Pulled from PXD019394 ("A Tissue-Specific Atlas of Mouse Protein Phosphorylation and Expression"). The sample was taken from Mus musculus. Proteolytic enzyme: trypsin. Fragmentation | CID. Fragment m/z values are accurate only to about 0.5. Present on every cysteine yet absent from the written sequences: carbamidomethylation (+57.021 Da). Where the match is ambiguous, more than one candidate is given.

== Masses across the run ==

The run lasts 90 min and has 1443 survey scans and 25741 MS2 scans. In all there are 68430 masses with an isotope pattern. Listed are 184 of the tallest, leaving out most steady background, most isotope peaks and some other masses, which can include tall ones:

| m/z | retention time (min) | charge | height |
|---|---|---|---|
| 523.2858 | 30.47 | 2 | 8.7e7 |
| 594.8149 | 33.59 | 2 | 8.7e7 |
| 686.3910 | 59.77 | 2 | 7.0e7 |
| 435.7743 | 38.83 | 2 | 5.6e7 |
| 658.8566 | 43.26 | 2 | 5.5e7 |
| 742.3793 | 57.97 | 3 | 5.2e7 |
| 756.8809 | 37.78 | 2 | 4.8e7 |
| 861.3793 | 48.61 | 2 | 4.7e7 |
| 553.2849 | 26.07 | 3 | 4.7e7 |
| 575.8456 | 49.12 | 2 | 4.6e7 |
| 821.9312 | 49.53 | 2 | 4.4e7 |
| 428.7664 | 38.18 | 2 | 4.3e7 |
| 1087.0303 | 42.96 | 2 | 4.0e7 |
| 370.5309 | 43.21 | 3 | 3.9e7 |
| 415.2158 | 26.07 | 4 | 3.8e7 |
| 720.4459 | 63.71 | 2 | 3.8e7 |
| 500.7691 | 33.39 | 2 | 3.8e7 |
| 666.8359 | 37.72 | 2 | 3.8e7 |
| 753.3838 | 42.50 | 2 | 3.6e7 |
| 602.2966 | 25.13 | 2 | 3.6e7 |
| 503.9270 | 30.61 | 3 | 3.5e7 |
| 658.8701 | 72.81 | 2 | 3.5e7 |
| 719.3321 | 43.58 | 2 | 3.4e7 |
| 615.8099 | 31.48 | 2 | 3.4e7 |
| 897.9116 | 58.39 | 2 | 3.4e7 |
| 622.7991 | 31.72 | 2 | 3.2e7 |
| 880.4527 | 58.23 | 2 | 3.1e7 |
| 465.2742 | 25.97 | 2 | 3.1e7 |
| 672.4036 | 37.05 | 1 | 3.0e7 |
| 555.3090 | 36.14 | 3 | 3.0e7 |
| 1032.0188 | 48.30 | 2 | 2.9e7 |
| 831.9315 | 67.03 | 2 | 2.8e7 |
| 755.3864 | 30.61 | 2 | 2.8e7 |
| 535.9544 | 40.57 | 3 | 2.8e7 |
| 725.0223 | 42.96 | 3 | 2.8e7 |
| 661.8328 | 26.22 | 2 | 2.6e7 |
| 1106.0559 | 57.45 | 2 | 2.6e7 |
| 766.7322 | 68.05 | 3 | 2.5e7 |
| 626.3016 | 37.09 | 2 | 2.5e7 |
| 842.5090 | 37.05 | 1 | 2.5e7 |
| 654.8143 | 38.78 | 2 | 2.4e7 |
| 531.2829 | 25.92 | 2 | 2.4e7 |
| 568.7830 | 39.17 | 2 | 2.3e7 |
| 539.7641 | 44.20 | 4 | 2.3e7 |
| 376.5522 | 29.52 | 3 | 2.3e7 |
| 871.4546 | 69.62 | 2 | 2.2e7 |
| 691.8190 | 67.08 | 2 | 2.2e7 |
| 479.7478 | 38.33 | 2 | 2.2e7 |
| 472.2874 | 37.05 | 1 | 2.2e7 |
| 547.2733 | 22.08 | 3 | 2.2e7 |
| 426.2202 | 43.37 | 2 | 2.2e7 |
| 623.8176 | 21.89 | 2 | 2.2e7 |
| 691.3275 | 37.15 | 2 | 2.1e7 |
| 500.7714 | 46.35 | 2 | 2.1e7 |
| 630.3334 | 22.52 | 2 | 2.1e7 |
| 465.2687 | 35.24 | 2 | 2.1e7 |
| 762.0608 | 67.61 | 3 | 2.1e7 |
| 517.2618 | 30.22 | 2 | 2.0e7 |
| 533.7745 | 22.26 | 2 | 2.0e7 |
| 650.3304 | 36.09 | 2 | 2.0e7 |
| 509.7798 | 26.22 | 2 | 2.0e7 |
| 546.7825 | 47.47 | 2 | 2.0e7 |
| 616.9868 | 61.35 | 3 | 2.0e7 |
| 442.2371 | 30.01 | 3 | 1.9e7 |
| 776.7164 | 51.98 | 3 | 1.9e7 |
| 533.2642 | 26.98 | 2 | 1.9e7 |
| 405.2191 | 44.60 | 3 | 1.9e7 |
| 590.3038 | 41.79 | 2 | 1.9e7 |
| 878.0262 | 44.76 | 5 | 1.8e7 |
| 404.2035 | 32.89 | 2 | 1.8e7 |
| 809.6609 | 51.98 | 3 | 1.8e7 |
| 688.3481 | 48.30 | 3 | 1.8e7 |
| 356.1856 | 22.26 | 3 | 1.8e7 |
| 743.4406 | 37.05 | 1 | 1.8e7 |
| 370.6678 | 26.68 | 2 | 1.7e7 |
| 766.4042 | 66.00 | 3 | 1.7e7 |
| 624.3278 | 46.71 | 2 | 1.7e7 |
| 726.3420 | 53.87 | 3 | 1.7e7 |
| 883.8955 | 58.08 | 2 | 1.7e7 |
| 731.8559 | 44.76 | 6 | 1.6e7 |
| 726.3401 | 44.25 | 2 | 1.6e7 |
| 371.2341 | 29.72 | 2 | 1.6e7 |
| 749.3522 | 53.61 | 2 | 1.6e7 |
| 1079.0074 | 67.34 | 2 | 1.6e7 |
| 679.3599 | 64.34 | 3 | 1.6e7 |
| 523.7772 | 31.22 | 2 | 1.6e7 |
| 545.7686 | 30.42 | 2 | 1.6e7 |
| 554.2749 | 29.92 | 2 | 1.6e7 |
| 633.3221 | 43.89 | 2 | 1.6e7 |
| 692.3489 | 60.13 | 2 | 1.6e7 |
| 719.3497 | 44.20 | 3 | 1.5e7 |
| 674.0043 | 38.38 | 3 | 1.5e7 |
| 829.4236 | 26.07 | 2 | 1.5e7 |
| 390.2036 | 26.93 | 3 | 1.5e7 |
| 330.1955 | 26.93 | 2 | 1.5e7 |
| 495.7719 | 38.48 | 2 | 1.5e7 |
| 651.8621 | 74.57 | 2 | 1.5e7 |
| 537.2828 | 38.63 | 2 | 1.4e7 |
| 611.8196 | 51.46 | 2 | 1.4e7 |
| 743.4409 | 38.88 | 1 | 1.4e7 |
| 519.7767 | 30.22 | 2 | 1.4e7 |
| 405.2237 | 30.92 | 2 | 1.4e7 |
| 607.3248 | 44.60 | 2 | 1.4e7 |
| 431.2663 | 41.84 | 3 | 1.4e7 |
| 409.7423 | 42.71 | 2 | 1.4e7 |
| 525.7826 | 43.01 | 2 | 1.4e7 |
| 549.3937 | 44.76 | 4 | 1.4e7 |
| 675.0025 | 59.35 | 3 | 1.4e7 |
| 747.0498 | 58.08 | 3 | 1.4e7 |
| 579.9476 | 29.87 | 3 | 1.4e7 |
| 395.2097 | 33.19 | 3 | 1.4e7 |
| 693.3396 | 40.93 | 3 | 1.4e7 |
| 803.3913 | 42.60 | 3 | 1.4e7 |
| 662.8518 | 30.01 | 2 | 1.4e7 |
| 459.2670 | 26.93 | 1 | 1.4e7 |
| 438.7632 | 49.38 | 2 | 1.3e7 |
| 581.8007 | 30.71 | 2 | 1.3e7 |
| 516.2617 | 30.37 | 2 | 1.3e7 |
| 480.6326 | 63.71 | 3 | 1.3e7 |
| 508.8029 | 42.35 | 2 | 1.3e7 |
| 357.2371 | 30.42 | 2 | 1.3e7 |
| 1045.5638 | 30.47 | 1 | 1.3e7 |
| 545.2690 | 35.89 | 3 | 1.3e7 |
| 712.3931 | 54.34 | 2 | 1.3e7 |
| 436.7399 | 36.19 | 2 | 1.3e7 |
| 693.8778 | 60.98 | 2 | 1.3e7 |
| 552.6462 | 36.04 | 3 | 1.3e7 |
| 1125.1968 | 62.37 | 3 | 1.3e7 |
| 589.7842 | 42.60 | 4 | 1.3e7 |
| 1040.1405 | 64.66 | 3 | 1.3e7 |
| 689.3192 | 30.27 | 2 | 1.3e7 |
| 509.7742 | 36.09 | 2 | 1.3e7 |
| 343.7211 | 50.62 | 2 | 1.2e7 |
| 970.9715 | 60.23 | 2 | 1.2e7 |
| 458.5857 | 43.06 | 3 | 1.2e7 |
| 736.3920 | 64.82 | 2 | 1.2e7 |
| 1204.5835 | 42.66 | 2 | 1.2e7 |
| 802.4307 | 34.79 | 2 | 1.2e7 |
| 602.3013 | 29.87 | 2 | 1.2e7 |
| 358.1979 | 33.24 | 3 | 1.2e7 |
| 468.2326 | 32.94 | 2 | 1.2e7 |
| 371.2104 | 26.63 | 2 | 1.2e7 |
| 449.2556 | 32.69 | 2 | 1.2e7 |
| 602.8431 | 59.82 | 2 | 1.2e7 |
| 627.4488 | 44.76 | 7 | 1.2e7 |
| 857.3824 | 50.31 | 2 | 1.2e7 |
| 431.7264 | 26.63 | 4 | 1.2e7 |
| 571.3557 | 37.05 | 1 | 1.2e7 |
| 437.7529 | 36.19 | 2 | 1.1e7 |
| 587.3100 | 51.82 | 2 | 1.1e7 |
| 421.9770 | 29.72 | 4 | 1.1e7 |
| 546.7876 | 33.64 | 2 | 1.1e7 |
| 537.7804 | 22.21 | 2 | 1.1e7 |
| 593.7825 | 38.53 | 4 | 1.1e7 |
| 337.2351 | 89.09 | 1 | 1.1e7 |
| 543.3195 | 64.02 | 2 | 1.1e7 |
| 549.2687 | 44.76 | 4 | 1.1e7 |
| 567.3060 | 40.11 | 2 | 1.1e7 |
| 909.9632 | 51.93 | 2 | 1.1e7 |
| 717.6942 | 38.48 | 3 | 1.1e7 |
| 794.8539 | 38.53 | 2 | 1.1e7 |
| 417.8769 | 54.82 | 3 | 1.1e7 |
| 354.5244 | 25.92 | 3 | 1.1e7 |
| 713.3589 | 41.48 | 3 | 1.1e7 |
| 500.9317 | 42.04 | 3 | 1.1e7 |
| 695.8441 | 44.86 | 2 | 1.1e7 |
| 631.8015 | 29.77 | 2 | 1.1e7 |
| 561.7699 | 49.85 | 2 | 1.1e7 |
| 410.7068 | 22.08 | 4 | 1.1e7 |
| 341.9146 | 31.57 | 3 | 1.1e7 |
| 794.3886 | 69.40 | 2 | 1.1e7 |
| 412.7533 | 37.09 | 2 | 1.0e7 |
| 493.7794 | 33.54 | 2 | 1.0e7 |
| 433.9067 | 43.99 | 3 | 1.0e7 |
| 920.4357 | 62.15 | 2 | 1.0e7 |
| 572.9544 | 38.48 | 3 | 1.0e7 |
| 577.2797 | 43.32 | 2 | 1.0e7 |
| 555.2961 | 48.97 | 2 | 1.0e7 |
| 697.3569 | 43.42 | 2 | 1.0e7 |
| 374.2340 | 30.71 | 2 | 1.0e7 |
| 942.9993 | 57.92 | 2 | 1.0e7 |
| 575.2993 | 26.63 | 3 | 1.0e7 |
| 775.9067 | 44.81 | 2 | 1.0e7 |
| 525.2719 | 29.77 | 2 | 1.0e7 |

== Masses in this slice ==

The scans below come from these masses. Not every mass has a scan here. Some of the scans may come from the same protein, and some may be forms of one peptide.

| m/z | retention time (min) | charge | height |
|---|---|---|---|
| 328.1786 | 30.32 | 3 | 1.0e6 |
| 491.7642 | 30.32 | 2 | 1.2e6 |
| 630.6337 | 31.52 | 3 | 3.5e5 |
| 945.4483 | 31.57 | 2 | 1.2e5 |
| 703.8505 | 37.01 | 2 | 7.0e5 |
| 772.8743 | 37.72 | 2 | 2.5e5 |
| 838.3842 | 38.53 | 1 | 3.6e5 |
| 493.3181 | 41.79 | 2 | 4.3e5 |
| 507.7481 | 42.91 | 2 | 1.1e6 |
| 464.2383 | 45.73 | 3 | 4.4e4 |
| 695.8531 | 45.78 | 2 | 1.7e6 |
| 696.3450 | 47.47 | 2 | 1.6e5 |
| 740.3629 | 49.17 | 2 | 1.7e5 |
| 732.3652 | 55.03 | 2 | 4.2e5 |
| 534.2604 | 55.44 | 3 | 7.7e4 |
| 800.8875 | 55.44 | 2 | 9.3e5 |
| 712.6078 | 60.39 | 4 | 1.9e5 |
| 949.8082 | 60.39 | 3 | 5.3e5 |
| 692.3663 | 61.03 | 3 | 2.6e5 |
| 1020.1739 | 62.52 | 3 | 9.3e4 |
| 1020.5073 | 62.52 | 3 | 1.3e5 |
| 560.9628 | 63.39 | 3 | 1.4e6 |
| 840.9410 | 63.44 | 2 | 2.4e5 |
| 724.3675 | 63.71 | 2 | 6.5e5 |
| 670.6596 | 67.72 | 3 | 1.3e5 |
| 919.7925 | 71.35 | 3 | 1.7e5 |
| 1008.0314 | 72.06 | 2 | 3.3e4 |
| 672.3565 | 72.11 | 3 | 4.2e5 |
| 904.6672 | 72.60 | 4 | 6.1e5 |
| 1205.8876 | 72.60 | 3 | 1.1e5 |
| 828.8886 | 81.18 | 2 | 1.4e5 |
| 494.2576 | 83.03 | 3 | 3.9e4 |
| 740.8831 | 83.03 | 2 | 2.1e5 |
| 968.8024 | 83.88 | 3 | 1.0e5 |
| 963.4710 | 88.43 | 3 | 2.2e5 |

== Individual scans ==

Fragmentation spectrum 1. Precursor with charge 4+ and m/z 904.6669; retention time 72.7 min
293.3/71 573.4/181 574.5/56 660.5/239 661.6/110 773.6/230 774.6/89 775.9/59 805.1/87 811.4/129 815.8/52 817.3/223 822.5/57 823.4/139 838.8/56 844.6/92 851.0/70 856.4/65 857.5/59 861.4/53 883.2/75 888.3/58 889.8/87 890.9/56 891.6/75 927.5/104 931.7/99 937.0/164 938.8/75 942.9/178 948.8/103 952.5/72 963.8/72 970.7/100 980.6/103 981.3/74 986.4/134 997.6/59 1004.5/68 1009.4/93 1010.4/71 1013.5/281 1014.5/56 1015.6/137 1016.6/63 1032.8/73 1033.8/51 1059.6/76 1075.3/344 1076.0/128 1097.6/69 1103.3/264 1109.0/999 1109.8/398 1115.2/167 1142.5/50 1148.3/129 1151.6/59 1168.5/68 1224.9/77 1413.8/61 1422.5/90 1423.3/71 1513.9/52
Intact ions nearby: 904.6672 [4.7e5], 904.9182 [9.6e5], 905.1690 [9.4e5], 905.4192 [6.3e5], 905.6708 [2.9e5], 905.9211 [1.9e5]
What it could be: {"YETWEEDQSPPFHYNTHYSTATSALSWLVR": "99%"}
Protein: Neurobeachin (Nbea, Q9EPN1)
Assignments: {"y4": 573.4, "y5": 660.5, "y6": 773.6, "y7": 844.6, "y8": 931.7, "y9": 1032.8, "y21++": 1224.9, "y27+++": 1075.3, "y28+++": 1109.0, "b2": 293.3, "b9": 1168.5, "b19+++": 805.1, "b24++": 1422.5, "b24+++": 948.8, "b25+++": 986.4, "b28+++": 1115.2, "b29+++": 1148.3, "y9-NH3 or b26+++": 1015.6, "y4 iso1": 574.5, "y5 iso1": 661.6, "y6 iso1": 774.6, "y9 iso1": 1033.8}

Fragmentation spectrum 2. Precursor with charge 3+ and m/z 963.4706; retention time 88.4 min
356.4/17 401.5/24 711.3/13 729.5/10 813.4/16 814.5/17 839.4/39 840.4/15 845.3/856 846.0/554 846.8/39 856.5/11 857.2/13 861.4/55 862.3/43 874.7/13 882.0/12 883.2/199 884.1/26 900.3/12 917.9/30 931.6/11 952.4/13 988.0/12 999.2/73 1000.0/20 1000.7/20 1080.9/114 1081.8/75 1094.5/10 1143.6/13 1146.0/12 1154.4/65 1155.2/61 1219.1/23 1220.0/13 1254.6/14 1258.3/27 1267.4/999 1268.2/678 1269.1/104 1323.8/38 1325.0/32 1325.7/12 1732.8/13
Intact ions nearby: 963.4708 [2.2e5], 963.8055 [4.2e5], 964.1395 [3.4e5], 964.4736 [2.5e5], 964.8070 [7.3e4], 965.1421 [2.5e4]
What it could be: {"ELIPEFYYLPEMFVNSN[+0.9840]GYHLGVR": "70%", "ELIPEFYYLPEMFVN[+0.9840]SNGYHLGVR": "15%"}
These differ only in where the modification sits.
Protein: Neurobeachin (Nbea, Q9EPN1)
Assignments, taking the likeliest candidate: {"y7++": 401.5, "y15++": 861.4, "y16++": 917.9, "y17++": 999.2, "y18++": 1080.9, "y21++": 1267.4, "y21+++": 845.3, "y22++": 1323.8, "y22+++": 883.2, "y21-H2O++": 1258.3}

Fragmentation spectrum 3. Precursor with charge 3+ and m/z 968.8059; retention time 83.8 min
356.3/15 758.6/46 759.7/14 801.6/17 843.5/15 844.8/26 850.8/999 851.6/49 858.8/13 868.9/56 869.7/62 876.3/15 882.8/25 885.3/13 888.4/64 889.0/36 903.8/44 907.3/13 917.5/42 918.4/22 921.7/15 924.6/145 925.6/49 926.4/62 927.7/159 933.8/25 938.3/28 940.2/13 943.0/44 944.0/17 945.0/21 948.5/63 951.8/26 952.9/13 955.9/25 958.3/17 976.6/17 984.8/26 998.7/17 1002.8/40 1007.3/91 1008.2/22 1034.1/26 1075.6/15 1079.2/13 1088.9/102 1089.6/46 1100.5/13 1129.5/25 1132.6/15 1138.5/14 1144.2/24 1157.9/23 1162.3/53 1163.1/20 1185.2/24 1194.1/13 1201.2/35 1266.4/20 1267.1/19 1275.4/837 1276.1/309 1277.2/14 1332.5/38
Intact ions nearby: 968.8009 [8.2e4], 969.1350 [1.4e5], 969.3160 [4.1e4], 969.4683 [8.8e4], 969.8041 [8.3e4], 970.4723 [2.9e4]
What it could be: {"ELIPEFYYLPEM[+15.9949]FVNSN[+0.9840]GYHLGVR": "50%", "ELIPEFYYLPEM[+15.9949]FVN[+0.9840]SNGYHLGVR": "40%"}
These differ only in where the modification sits.
Protein: Neurobeachin (Nbea, Q9EPN1)
Assignments, taking the likeliest candidate: {"y15++": 868.9, "y17++": 1007.3, "y18++": 1088.9, "y21++": 1275.4, "y21+++": 850.8}

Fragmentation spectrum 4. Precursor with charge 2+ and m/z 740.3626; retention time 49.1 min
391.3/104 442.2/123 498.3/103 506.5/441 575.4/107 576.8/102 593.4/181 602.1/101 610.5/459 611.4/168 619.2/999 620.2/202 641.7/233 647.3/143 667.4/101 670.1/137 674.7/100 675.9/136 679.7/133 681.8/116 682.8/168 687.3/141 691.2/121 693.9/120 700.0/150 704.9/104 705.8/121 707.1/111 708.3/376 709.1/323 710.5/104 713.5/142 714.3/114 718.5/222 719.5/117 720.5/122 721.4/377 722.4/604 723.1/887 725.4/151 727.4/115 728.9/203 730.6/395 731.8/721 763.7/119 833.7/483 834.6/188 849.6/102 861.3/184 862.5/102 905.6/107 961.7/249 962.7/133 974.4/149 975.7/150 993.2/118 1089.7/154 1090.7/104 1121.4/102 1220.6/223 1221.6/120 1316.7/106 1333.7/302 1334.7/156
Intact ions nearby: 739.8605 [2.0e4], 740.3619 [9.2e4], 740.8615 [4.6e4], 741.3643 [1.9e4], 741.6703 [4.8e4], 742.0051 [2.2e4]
What it could be: {"DQM[+15.9949]QQDVIM[+15.9949]VLK": "99%"}
Protein: Neurobeachin (Nbea, Q9EPN1)
Assignments: {"y4": 506.5, "y6": 718.5, "y7": 833.7, "y8": 961.7, "y9": 1089.7, "b3": 391.3, "b5": 647.3, "b7": 861.3, "b8": 974.4, "b9": 1121.4, "b10": 1220.6, "b11": 1333.7, "b11-NH3": 1316.7, "y5 or y10++": 619.2, "prec-H2O++": 731.8, "y6 iso1": 719.5, "y7 iso1": 834.6, "b7 iso1": 862.5, "y8 iso1": 962.7, "y9 iso1": 1090.7, "b10 iso1": 1221.6, "b11 iso1": 1334.7}

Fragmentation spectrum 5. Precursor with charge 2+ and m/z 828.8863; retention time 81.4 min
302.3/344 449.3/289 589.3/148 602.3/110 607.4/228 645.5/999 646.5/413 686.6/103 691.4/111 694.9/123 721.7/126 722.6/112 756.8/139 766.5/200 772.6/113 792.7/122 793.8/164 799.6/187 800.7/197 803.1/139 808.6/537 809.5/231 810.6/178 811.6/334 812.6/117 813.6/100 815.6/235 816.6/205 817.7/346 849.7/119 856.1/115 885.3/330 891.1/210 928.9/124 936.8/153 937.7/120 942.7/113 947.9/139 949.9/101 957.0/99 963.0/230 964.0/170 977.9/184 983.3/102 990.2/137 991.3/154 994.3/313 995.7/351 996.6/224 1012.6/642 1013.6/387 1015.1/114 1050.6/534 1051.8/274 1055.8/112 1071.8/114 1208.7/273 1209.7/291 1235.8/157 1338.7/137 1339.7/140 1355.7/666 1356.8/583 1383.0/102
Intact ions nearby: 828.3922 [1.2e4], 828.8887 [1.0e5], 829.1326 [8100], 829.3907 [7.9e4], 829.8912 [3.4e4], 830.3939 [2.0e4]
What it could be: {"TYNDLNQYPVFPW": "99%"}
Protein: Neurobeachin (Nbea, Q9EPN1)
Assignments: {"y2": 302.3, "y3": 449.3, "y5": 645.5, "y6": 808.6, "y8": 1050.6, "b5": 607.4, "b8": 1012.6, "b10": 1208.7, "b11": 1355.7, "b5-H2O": 589.3, "b11-NH3": 1338.7, "y5 iso1": 646.5, "y6 iso1": 809.5, "b8 iso1": 1013.6, "y8 iso1": 1051.8, "b11-NH3 iso1": 1339.7, "b11 iso1": 1356.8}

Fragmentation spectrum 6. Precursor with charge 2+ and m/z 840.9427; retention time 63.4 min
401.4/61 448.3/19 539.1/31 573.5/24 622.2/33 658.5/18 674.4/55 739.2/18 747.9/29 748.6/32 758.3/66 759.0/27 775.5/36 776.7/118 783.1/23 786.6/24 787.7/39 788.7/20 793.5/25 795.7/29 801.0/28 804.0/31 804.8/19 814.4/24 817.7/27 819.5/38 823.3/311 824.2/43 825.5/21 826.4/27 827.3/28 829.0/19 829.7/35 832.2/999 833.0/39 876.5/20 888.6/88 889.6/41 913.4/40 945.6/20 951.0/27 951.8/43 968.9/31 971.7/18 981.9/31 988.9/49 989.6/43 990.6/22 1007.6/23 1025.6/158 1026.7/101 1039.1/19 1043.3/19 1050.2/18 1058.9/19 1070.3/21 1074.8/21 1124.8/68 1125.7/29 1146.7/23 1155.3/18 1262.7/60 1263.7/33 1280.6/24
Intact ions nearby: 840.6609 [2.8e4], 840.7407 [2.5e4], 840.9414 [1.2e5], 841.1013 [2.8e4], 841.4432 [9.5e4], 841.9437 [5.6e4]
What it could be: {"EGPCLVHTITGDLLR": "99%"}
Protein: Neurobeachin (Nbea, Q9EPN1)
Assignments: {"y3": 401.4, "y5": 573.5, "y6": 674.4, "y7": 787.7, "y8": 888.6, "y9": 1025.6, "y10": 1124.8, "y14++": 776.7, "b7": 793.5, "b9": 1007.6, "b7-H2O": 775.5, "b8-H2O": 876.5, "b12-H2O": 1262.7, "prec-H2O++": 832.2, "y7 iso1": 788.7, "y8 iso1": 889.6, "y9 iso1": 1026.7, "y10 iso1": 1125.7, "b12-H2O iso1": 1263.7}

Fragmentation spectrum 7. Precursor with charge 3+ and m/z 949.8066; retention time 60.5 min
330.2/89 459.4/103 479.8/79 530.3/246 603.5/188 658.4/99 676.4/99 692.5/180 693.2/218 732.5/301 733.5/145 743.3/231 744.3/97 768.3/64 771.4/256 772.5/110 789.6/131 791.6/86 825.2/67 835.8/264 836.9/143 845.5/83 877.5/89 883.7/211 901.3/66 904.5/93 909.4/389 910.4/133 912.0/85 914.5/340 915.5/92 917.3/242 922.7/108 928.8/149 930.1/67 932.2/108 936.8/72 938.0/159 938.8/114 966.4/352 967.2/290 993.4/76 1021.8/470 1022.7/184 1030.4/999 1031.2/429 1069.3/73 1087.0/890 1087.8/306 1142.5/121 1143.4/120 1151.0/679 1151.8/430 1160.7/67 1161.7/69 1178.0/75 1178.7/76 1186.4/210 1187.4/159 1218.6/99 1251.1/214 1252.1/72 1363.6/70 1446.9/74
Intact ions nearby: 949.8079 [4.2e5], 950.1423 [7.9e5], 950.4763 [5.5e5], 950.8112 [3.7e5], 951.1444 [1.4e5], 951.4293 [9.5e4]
What it could be: {"EAM[+15.9949]EAQIQNFGQTPSQLLIEPHPPR": "99%"}
Protein: Neurobeachin (Nbea, Q9EPN1)
Assignments: {"y5": 603.5, "y6": 732.5, "y7": 845.5, "y8++": 479.8, "y12++": 692.5, "y13++": 743.3, "y15++": 835.8, "y16++": 909.4, "y17++": 966.4, "y18++": 1030.4, "y19++": 1087.0, "y20++": 1151.0, "y21++": 1186.4, "y22++": 1251.1, "b6": 676.4, "b8": 917.3, "b10": 1178.7, "b12": 1363.6, "b15++": 825.2, "b3-H2O": 330.2, "b5-H2O": 530.3, "b7-H2O": 771.4, "b11-NH3": 1218.6, "y6 iso1": 733.5, "b7-H2O iso1": 772.5}

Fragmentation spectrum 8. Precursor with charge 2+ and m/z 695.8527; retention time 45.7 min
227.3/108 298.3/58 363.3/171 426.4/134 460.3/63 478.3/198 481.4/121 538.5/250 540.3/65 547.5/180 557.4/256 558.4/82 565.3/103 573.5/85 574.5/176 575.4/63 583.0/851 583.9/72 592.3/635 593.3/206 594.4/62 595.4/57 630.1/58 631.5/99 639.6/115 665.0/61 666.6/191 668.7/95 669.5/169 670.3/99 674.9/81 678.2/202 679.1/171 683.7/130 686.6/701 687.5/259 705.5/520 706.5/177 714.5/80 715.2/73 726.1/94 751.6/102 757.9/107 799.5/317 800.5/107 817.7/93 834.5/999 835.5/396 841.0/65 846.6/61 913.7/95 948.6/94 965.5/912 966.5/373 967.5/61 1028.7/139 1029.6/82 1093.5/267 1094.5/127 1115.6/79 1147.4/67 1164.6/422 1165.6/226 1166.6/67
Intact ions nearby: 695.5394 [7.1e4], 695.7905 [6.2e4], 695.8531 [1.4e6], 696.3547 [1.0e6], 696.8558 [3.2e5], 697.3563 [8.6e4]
What it could be: {"LLAQMEINDSTR": "99%"}
Protein: Neurobeachin (Nbea, Q9EPN1)
Assignments: {"y3": 363.3, "y4": 478.3, "y5": 592.3, "y6": 705.5, "y7": 834.5, "y8": 965.5, "y9": 1093.5, "y9++": 547.5, "y10": 1164.6, "y10++": 583.0, "y11++": 639.6, "b2": 227.3, "b3": 298.3, "b4": 426.4, "b5": 557.4, "b7": 799.5, "b8": 913.7, "b9": 1028.7, "b10": 1115.6, "y4-H2O": 460.3, "b5-NH3": 540.3, "b6-NH3": 669.5, "b5 iso1": 558.4, "y5 iso1": 593.3, "y6 iso1": 706.5, "b7 iso1": 800.5, "y7 iso1": 835.5, "y8 iso1": 966.5, "b9 iso1": 1029.6, "y9 iso1": 1094.5, "y10 iso1": 1165.6}

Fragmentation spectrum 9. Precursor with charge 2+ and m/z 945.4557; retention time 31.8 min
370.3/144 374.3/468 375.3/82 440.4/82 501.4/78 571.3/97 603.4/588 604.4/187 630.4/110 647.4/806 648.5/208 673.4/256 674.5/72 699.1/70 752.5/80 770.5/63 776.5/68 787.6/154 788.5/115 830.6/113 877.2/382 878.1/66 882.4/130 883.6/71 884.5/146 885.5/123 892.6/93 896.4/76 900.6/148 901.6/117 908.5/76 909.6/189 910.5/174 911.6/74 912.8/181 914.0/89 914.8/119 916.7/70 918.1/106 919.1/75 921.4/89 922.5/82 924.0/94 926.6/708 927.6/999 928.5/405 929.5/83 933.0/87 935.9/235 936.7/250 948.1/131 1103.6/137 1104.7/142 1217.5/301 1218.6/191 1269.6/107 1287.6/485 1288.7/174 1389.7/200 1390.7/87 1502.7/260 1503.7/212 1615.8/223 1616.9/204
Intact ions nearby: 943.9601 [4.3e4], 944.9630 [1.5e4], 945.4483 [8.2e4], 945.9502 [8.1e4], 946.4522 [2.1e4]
What it could be: {"HHIIGDNPNSSDYPAPR": "90%"}
Protein: Neurobeachin (Nbea, Q9EPN1)
Assignments: {"y4": 440.4, "y5": 603.4, "y8": 892.6, "y10": 1103.6, "y11": 1217.5, "y13": 1389.7, "y14": 1502.7, "y15": 1615.8, "y16++": 877.2, "b4": 501.4, "b6": 673.4, "b8": 884.5, "b12": 1287.6, "b3-H2O": 370.3, "b7-NH3": 770.5, "b12-H2O": 1269.6, "prec-H2O++": 936.7, "y5 iso1": 604.4, "b6 iso1": 674.5, "y11 iso1": 1218.6, "b12 iso1": 1288.7, "y13 iso1": 1390.7, "y14 iso1": 1503.7, "y15 iso1": 1616.9}

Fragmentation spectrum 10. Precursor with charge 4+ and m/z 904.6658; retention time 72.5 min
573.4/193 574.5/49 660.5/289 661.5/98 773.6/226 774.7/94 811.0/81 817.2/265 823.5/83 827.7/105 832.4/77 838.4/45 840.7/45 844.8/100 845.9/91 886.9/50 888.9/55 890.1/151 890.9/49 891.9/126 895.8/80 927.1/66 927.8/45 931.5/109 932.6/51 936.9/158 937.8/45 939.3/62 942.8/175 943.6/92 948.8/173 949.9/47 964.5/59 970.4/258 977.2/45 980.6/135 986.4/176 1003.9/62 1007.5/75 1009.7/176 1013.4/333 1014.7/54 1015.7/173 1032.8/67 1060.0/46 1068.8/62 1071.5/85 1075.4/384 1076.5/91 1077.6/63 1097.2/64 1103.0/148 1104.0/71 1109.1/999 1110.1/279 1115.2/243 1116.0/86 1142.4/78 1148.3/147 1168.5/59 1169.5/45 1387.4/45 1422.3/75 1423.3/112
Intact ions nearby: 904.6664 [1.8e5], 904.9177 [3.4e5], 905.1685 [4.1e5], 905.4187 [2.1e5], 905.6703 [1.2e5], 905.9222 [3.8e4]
The same precursor as scan 1 and at about the same time. The peaks in common include that scan's b24++, b25+++, b28+++, b29+++, y4, y5, y6 and y9.
What it could be: {"YETWEEDQSPPFHYNTHYSTATSALSWLVR": "99%"}
Protein: Neurobeachin (Nbea, Q9EPN1)
Assignments: {"y4": 573.4, "y5": 660.5, "y6": 773.6, "y9": 1032.8, "b6": 838.4, "b9": 1168.5, "b24++": 1422.3, "b25+++": 986.4, "b28+++": 1115.2, "b29+++": 1148.3, "y9-H2O": 1014.7, "y4 iso1": 574.5, "y5 iso1": 661.5, "y6 iso1": 774.7, "b9 iso1": 1169.5}

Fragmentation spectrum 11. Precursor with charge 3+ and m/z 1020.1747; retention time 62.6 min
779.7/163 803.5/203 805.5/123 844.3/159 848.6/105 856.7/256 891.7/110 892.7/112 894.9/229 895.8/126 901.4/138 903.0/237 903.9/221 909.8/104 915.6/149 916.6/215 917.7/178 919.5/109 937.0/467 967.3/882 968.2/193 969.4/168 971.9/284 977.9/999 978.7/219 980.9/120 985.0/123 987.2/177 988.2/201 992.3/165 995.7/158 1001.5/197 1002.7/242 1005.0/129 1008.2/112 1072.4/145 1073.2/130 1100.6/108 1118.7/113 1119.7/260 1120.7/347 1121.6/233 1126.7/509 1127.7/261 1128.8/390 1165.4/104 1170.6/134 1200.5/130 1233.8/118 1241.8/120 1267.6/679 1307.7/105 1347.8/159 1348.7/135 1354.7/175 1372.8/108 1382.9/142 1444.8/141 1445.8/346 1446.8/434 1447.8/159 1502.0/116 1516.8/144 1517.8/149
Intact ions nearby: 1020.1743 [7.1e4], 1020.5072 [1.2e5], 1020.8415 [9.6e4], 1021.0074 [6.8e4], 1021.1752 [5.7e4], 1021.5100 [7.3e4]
What it could be: {"GAPGYSLDQAHHLPIEMDPLIANNSGVNK": "90%"}
Protein: Neurobeachin (Nbea, Q9EPN1)
Assignments: {"y8": 803.5, "y9": 916.6, "y11": 1126.7, "y12": 1241.8, "y13": 1372.8, "y16++": 856.7, "y27+++": 977.9, "b13": 1347.8, "b14": 1444.8, "b15++": 779.7, "b16++": 844.3, "b17++": 909.8, "b18++": 967.3, "b20++": 1072.4, "b21++": 1128.8, "y11 iso1": 1127.7, "b13 iso1": 1348.7}

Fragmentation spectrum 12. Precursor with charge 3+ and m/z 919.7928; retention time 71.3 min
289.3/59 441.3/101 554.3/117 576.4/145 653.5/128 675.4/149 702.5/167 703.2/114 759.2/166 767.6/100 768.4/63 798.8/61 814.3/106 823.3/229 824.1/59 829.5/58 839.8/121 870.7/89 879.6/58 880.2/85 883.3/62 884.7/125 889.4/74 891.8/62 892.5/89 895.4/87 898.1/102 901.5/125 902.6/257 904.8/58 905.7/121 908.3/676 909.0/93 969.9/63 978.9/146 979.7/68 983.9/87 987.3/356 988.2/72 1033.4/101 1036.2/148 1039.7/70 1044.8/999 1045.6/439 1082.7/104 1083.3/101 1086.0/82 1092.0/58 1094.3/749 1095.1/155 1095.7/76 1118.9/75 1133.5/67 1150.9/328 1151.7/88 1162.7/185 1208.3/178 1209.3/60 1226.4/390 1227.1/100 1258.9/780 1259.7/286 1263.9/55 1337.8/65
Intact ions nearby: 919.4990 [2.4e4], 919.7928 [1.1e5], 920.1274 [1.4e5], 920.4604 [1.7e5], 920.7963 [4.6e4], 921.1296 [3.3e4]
What it could be: {"QITDLVDQSIQINAHCFVVTADNR": "99%"}
Protein: Neurobeachin (Nbea, Q9EPN1)
Assignments: {"y5": 576.4, "y6": 675.4, "y12++": 702.5, "y13++": 759.2, "y14++": 823.3, "y15++": 879.6, "y17++": 987.3, "y18++": 1044.8, "y19++": 1094.3, "y20++": 1150.9, "y21++": 1208.3, "y22++": 1258.9, "y22+++": 839.8, "b19++": 1092.0, "b5-NH3": 554.3, "b8-H2O": 895.4, "b19-H2O++": 1082.7, "b22-H2O++": 1226.4, "y20+++ or b7-H2O": 767.6}

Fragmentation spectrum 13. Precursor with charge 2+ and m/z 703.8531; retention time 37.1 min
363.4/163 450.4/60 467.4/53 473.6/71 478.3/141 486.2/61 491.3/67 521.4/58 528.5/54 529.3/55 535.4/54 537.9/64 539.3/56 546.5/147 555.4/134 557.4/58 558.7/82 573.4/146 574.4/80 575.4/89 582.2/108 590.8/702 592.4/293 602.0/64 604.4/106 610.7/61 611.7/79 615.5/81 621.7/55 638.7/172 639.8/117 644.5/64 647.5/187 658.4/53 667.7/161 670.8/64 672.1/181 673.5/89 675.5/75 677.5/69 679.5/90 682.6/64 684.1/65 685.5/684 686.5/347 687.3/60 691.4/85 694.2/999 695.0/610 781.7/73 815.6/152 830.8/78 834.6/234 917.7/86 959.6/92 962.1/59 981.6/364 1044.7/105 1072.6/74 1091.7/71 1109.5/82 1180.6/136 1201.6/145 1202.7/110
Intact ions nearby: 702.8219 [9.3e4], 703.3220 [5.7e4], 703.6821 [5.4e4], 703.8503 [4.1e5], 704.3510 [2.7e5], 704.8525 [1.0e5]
Compared with scan 8, the neutral mass is about 16.00 Da heavier. Shared peaks include scan 8's y3, y4, y5 and y7. Moved by the same mass: scan 8's b5 to 573.4, b7 to 815.6, b9 to 1044.7, y8 to 981.6, y9 to 1109.5.
What it could be: {"LLAQM[+15.9949]EINDSTR": "99%"}
Protein: Neurobeachin (Nbea, Q9EPN1)
Assignments: {"y3": 363.4, "y4": 478.3, "y5": 592.4, "y7": 834.6, "y8": 981.6, "y8++": 491.3, "y9": 1109.5, "y10": 1180.6, "y10++": 590.8, "y11++": 647.5, "b5": 573.4, "b7": 815.6, "b9": 1044.7, "y5-NH3": 575.4, "y9-H2O": 1091.7, "y9-H2O++": 546.5, "b6-NH3": 685.5, "b5-H2O or y9++": 555.4, "b6-NH3 iso1": 686.5}

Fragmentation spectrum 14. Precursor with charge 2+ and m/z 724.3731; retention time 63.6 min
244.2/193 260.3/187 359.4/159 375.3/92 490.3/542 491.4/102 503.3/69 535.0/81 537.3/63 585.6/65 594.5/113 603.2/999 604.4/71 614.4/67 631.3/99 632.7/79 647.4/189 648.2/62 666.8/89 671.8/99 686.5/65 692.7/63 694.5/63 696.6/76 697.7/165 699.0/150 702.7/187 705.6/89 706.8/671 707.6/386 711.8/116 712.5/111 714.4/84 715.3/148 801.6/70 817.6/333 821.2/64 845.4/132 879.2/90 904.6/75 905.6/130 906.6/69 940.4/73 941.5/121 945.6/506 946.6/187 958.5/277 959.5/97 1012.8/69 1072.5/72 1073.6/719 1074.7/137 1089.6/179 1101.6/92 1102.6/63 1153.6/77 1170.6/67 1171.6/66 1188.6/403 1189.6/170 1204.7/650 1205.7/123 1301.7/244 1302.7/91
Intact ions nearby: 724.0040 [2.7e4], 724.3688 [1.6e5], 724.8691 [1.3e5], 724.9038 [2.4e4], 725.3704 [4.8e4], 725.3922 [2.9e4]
Relative to scan 4, this peptide measures about 31.98 Da lighter. Moved by the same mass: that scan's b9 to 1089.6, b10 to 1188.6, b11 to 1301.7.
What it could be: {"DQMQQDVIMVLK": "90%"}
Protein: Neurobeachin (Nbea, Q9EPN1)
Assignments: {"y2": 260.3, "y3": 359.4, "y4": 490.3, "y7": 817.6, "y8": 945.6, "y9": 1073.6, "y9++": 537.3, "y10": 1204.7, "y10++": 603.2, "b2": 244.2, "b3": 375.3, "b4": 503.3, "b5": 631.3, "b7": 845.4, "b8": 958.5, "b9": 1089.6, "b10": 1188.6, "b11": 1301.7, "b8-H2O": 940.4, "b8-NH3": 941.5, "b9-NH3": 1072.5, "b10-H2O": 1170.6, "prec-H2O++": 715.3, "y4 iso1": 491.4, "y8 iso1": 946.6, "b8 iso1": 959.5, "y9 iso1": 1074.7, "b10 iso1": 1189.6, "y10 iso1": 1205.7, "b11 iso1": 1302.7}

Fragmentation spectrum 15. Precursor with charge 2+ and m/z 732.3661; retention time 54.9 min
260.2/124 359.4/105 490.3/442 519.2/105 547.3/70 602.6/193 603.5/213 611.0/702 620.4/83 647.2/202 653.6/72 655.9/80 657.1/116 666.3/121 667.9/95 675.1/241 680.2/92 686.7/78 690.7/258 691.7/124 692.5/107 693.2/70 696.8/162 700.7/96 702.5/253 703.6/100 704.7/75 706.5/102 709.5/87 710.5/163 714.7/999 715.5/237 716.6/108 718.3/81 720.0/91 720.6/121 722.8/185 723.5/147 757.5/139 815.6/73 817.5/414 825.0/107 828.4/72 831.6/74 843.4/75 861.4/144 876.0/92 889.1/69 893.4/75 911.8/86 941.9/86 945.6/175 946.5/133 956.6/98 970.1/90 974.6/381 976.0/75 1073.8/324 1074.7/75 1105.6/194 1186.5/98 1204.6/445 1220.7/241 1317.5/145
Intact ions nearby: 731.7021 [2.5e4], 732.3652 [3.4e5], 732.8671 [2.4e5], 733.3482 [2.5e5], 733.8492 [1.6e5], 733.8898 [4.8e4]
Relative to scan 4, this peptide measures about 15.99 Da lighter. The peaks in common include scan 4's b5, b7 and b8. Moved by the same mass: scan 4's b9 to 1105.6, b10 to 1204.6, y4 to 490.3, y6 to 702.5, y7 to 817.5.
What it could be: {"DQM[+15.9949]QQDVIMVLK": "99%"}
Protein: Neurobeachin (Nbea, Q9EPN1)
Assignments: {"y2": 260.2, "y3": 359.4, "y4": 490.3, "y5": 603.5, "y6": 702.5, "y7": 817.5, "y8": 945.6, "y9": 1073.8, "y10": 1220.7, "y10++": 611.0, "y11++": 675.1, "b4": 519.2, "b5": 647.2, "b7": 861.4, "b8": 974.6, "b9": 1105.6, "b10": 1204.6, "b7-H2O": 843.4, "b10-H2O": 1186.5, "prec-H2O++": 723.5, "y6 iso1": 703.6, "y8 iso1": 946.5, "y9 iso1": 1074.7}

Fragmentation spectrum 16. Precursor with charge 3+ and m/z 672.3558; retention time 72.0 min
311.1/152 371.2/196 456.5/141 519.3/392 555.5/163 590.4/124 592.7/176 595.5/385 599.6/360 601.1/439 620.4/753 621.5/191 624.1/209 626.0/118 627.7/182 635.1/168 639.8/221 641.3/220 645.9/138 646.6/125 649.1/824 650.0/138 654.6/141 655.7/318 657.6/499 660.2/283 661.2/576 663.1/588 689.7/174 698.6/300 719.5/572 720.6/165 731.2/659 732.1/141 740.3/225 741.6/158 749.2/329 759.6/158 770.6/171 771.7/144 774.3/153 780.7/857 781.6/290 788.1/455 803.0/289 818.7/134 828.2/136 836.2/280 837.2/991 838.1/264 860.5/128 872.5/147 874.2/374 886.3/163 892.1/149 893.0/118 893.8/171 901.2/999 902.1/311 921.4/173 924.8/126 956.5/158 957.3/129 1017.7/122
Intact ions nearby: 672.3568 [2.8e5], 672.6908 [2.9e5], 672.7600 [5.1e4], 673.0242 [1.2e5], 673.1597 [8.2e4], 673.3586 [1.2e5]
What it could be: {"LTQIVFGHWDVVTCLAR": "99%"}
Protein: Neurobeachin (Nbea, Q9EPN1)
Assignments: {"y4": 519.3, "y5": 620.4, "y6": 719.5, "y11++": 657.6, "y12++": 731.2, "y13++": 780.7, "y14++": 837.2, "y15++": 901.2, "y15+++": 601.1, "b4": 456.5, "b5": 555.5, "b7": 759.6, "b10++": 599.6, "b11++": 649.1, "b12++": 698.6, "b13++": 749.2, "b16++": 921.4, "y5 iso1": 621.5, "y6 iso1": 720.6}

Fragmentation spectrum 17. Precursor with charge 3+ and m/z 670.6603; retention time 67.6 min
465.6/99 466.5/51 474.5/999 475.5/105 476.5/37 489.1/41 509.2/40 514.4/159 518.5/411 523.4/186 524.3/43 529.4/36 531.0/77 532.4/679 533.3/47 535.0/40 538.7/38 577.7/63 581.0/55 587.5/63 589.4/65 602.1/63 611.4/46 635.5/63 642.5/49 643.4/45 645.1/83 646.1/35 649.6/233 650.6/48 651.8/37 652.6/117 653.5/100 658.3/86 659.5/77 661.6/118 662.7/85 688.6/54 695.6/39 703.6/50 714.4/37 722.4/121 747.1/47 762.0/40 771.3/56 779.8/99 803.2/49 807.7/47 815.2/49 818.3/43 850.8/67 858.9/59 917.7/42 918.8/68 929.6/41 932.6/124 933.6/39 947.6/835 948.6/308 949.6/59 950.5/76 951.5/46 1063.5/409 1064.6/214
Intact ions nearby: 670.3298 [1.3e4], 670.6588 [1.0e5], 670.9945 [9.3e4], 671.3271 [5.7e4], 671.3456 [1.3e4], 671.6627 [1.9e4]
What it could be: {"SSAM[+15.9949]HLCFLPQSPLMFK": "99%"}
Protein: Neurobeachin (Nbea, Q9EPN1)
Assignments: {"y5": 635.5, "y6": 722.4, "y8": 947.6, "y8++": 474.5, "b8": 950.5, "b9": 1063.5, "b9++": 532.4, "b11++": 645.1, "b16++": 932.6, "y8-H2O++": 465.6, "b9-H2O++": 523.4, "y8 iso1": 948.6, "b8 iso1": 951.5, "b9 iso1": 1064.6}

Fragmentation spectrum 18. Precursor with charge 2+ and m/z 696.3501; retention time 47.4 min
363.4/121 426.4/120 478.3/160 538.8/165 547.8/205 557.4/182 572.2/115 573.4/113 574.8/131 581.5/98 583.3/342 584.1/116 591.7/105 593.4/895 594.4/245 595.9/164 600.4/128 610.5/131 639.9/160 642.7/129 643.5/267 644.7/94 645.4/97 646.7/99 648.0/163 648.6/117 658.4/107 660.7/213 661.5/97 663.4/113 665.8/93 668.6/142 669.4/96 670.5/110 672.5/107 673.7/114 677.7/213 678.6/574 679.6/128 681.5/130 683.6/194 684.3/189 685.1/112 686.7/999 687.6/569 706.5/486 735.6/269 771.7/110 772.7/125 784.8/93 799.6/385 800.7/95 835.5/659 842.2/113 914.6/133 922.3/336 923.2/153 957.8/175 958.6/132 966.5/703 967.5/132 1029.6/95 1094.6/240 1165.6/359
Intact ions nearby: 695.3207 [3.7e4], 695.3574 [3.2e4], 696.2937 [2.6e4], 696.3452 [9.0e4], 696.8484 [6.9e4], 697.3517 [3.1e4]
Against scan 8, this peptide measures about 0.99 Da heavier. Recurring here: that scan's b4, b5, b7, y3, y4, y10++ and y11++.
What it could be: {"LLAQMEIN[+0.9840]DSTR": "99%"}
Protein: Neurobeachin (Nbea, Q9EPN1)
Assignments: {"y3": 363.4, "y4": 478.3, "y5": 593.4, "y6": 706.5, "y7": 835.5, "y8": 966.5, "y9": 1094.6, "y10": 1165.6, "y10++": 583.3, "y11++": 639.9, "b4": 426.4, "b5": 557.4, "b7": 799.6, "b8": 914.6, "b9": 1029.6, "y5 iso1": 594.4, "b7 iso1": 800.7, "y8 iso1": 967.5}

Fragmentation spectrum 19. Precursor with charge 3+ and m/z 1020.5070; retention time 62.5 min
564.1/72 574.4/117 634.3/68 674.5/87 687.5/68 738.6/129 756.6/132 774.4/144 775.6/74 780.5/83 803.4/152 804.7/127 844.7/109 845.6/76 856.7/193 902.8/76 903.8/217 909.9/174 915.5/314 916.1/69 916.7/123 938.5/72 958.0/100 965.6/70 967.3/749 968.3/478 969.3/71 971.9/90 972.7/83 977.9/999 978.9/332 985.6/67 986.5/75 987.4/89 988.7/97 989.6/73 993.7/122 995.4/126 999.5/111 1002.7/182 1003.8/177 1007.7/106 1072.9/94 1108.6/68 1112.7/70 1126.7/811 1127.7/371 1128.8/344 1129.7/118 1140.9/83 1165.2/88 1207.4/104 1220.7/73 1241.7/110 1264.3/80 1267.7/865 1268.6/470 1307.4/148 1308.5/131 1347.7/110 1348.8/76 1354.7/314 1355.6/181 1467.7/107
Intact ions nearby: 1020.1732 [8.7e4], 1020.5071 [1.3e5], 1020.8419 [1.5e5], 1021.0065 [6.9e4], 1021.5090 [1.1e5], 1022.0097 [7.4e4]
What it could be: {"GAPGYSLDQAHHLPIEMDPLIANNSGVNK via the M+1 peak": "55%", "GAPGYSLDQ[+0.9840]AHHLPIEMDPLIANNSGVNK": "25%"}
Either deamidation, or the instrument picked a heavier isotope.
Protein: Neurobeachin (Nbea, Q9EPN1), if the peptide is right
Assignments, taking the likeliest candidate: {"y8": 803.4, "y9": 916.7, "y11": 1126.7, "y11++": 564.1, "y12": 1241.7, "y16++": 856.7, "y22++": 1207.4, "y24++": 1307.4, "y27+++": 977.9, "b13": 1347.7, "b13++": 674.5, "b17++": 909.9, "b18++": 967.3, "y11-H2O": 1108.6, "y13-H2O": 1354.7, "b18-H2O++": 958.0, "y11 iso1": 1127.7, "b13 iso1": 1348.8, "y13-H2O iso1": 1355.6}

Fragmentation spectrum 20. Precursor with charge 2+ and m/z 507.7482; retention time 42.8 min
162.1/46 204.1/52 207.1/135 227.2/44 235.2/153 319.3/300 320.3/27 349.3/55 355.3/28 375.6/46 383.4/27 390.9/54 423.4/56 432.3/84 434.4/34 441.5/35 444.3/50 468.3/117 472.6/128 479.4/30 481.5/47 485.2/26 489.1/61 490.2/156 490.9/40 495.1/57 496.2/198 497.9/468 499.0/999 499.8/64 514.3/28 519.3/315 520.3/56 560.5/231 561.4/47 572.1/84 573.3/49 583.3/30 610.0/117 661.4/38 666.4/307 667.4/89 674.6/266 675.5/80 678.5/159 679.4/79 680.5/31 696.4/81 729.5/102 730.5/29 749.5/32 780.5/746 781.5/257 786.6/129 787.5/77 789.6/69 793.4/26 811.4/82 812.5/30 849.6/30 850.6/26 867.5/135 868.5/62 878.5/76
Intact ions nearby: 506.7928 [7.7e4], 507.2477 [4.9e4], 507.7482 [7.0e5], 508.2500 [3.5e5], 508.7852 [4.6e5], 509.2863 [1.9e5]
What it could be: {"FSNFSIN[+0.9840]GK": "99%"}
Protein: Neurobeachin (Nbea, Q9EPN1)
Assignments: {"y2": 204.1, "y3": 319.3, "y4": 432.3, "y5": 519.3, "y6": 666.4, "y7": 780.5, "y8": 867.5, "b2": 235.2, "b3": 349.3, "b4": 496.2, "b5": 583.3, "b6": 696.4, "b7": 811.4, "b6-H2O": 678.5, "b7-H2O": 793.4, "a2": 207.1, "a4": 468.3, "prec-H2O++": 499.0, "y5 iso1": 520.3, "y6 iso1": 667.4, "y7 iso1": 781.5, "b7 iso1": 812.5}

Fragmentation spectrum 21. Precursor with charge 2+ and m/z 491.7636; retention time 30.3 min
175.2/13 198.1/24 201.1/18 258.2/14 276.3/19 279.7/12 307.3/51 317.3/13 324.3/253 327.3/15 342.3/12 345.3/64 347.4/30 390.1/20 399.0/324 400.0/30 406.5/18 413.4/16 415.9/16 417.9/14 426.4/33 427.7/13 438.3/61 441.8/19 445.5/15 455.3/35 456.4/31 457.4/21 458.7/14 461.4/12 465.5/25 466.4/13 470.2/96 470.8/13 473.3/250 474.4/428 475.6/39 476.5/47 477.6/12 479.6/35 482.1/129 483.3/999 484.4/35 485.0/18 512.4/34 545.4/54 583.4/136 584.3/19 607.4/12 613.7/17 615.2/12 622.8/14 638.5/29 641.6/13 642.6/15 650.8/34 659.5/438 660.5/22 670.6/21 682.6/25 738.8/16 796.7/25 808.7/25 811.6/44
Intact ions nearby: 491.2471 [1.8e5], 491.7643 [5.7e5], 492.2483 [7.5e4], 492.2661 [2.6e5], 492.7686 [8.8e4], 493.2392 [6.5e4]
What it could be: {"WHNTVGLR": "98%"}
Protein: Neurobeachin (Nbea, Q9EPN1)
Assignments: {"y3": 345.3, "y5": 545.4, "y6": 659.5, "y7": 796.7, "y7++": 399.0, "b2": 324.3, "b3": 438.3, "b5": 638.5, "y4-H2O": 426.4, "y6 iso1": 660.5}

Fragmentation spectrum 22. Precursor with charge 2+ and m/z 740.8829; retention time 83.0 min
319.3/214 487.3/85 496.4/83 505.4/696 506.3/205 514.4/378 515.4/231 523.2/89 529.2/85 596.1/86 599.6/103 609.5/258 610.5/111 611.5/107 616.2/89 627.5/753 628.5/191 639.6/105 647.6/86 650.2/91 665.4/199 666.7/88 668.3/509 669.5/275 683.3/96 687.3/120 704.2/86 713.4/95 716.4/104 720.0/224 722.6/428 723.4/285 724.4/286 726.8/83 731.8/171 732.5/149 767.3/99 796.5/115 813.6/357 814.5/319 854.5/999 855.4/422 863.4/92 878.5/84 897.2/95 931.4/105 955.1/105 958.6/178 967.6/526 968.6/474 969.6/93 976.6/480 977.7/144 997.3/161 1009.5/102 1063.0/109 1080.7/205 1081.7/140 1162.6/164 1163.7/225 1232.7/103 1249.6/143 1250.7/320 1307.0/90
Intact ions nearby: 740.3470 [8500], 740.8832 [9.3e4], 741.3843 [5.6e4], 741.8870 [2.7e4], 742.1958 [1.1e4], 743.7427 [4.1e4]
What it could be: {"DATLLLWYWSGR": "99%"}
Protein: Neurobeachin (Nbea, Q9EPN1)
Assignments: {"y3": 319.3, "y4": 505.4, "y5": 668.3, "y6": 854.5, "y7": 967.6, "y8": 1080.7, "b5": 514.4, "b6": 627.5, "b7": 813.6, "b8": 976.6, "b9": 1162.6, "b10": 1249.6, "b5-H2O": 496.4, "b6-H2O": 609.5, "b8-H2O": 958.6, "y4 iso1": 506.3, "b6-H2O iso1": 610.5, "b6 iso1": 628.5, "y5 iso1": 669.5, "y6 iso1": 855.4, "b8 iso1": 977.7, "y8 iso1": 1081.7}

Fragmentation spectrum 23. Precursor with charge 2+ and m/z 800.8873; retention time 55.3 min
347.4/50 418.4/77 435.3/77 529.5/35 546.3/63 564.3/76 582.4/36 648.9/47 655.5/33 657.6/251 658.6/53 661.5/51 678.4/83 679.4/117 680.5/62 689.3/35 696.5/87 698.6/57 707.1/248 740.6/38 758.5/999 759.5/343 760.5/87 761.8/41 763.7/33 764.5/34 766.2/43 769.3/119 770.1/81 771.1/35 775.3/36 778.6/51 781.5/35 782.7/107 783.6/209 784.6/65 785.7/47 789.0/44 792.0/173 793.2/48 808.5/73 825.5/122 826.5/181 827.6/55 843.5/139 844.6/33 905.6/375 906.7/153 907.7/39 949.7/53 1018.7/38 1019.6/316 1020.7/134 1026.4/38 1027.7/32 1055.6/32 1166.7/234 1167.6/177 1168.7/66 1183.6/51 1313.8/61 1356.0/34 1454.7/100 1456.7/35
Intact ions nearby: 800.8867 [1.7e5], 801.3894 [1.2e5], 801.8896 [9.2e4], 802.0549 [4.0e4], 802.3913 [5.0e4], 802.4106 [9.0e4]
What it could be: {"TSVM[+15.9949]FNFPDQATVK": "99%"}
Protein: Neurobeachin (Nbea, Q9EPN1)
Assignments: {"y3": 347.4, "y4": 418.4, "y5": 546.3, "y6": 661.5, "y7": 758.5, "y8": 905.6, "y9": 1019.6, "y10": 1166.7, "y11": 1313.8, "y11++": 657.6, "y12++": 707.1, "b4": 435.3, "b5": 582.4, "b6": 696.5, "b7": 843.5, "b9": 1055.6, "b10": 1183.6, "b13": 1454.7, "y5-NH3": 529.5, "y7-H2O": 740.6, "b5-H2O": 564.3, "b6-H2O": 678.4, "b6-NH3": 679.4, "b7-H2O": 825.5, "b7-NH3": 826.5, "prec-H2O++": 792.0, "b6-NH3 iso1": 680.5, "y7 iso1": 759.5, "b7-NH3 iso1": 827.6, "b7 iso1": 844.6, "y8 iso1": 906.7, "y9 iso1": 1020.7, "y10 iso1": 1167.6}

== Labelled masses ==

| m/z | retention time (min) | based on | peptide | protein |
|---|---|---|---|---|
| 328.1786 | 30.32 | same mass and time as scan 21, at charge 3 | WHNTVGLR | Nbea |
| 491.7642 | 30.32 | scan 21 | WHNTVGLR | Nbea |
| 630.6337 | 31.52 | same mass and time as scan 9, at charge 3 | HHIIGDNPNSSDYPAPR | Nbea |
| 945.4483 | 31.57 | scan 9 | HHIIGDNPNSSDYPAPR | Nbea |
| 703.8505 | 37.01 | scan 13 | LLAQM[+15.9949]EINDSTR | Nbea |
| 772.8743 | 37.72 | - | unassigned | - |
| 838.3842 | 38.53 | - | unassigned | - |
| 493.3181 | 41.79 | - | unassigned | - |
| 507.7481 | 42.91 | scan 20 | FSNFSIN[+0.9840]GK | Nbea |
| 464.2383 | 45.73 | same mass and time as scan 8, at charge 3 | LLAQMEINDSTR | Nbea |
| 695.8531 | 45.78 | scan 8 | LLAQMEINDSTR | Nbea |
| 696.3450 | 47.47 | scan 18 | LLAQMEIN[+0.9840]DSTR | Nbea |
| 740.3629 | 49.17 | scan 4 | DQM[+15.9949]QQDVIM[+15.9949]VLK | Nbea |
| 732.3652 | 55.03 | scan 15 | DQM[+15.9949]QQDVIMVLK | Nbea |
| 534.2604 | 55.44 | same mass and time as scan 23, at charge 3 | TSVM[+15.9949]FNFPDQATVK | Nbea |
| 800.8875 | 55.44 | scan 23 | TSVM[+15.9949]FNFPDQATVK | Nbea |
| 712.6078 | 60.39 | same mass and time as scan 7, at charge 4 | EAM[+15.9949]EAQIQNFGQTPSQLLIEPHPPR | Nbea |
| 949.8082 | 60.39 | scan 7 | EAM[+15.9949]EAQIQNFGQTPSQLLIEPHPPR | Nbea |
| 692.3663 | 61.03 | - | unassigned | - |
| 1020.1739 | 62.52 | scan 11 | GAPGYSLDQAHHLPIEMDPLIANNSGVNK | Nbea |
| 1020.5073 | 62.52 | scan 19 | GAPGYSLDQAHHLPIEMDPLIANNSGVNK via the M+1 peak (uncertain) | Nbea, if the peptide is right |
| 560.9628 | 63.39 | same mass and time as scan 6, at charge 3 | EGPCLVHTITGDLLR | Nbea |
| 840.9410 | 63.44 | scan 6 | EGPCLVHTITGDLLR | Nbea |
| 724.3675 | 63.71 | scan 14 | DQMQQDVIMVLK | Nbea |
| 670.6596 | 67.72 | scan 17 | SSAM[+15.9949]HLCFLPQSPLMFK | Nbea |
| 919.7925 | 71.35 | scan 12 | QITDLVDQSIQINAHCFVVTADNR | Nbea |
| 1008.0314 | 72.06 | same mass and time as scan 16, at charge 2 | LTQIVFGHWDVVTCLAR | Nbea |
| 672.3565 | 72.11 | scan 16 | LTQIVFGHWDVVTCLAR | Nbea |
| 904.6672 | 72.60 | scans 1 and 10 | YETWEEDQSPPFHYNTHYSTATSALSWLVR | Nbea |
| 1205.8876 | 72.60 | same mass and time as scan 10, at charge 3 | YETWEEDQSPPFHYNTHYSTATSALSWLVR | Nbea |
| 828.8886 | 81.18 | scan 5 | TYNDLNQYPVFPW | Nbea |
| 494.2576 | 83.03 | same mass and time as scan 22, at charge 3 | DATLLLWYWSGR | Nbea |
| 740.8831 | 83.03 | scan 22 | DATLLLWYWSGR | Nbea |
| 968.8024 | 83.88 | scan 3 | ELIPEFYYLPEM[+15.9949]FVNSN[+0.9840]GYHLGVR (site uncertain) | Nbea |
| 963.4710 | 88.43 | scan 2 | ELIPEFYYLPEMFVNSN[+0.9840]GYHLGVR (site uncertain) | Nbea |

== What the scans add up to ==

- Scans 1, 2, 3, 4, 5, 6, 7, 8, 9, 10, 11, 12, 13, 14, 15, 16, 17, 18, 20, 21, 22 and 23: 16 peptides of Neurobeachin (Nbea, Q9EPN1). These scans cover residues 2225-2238, 2300-2312, 2352-2381, 2423-2446, 2529-2582, 2619-2655, 2657-2680, 2702-2718, 2735-2763, 2791-2805 and 2836-2856 of its 2936 residues. Scan 19 may belong here too.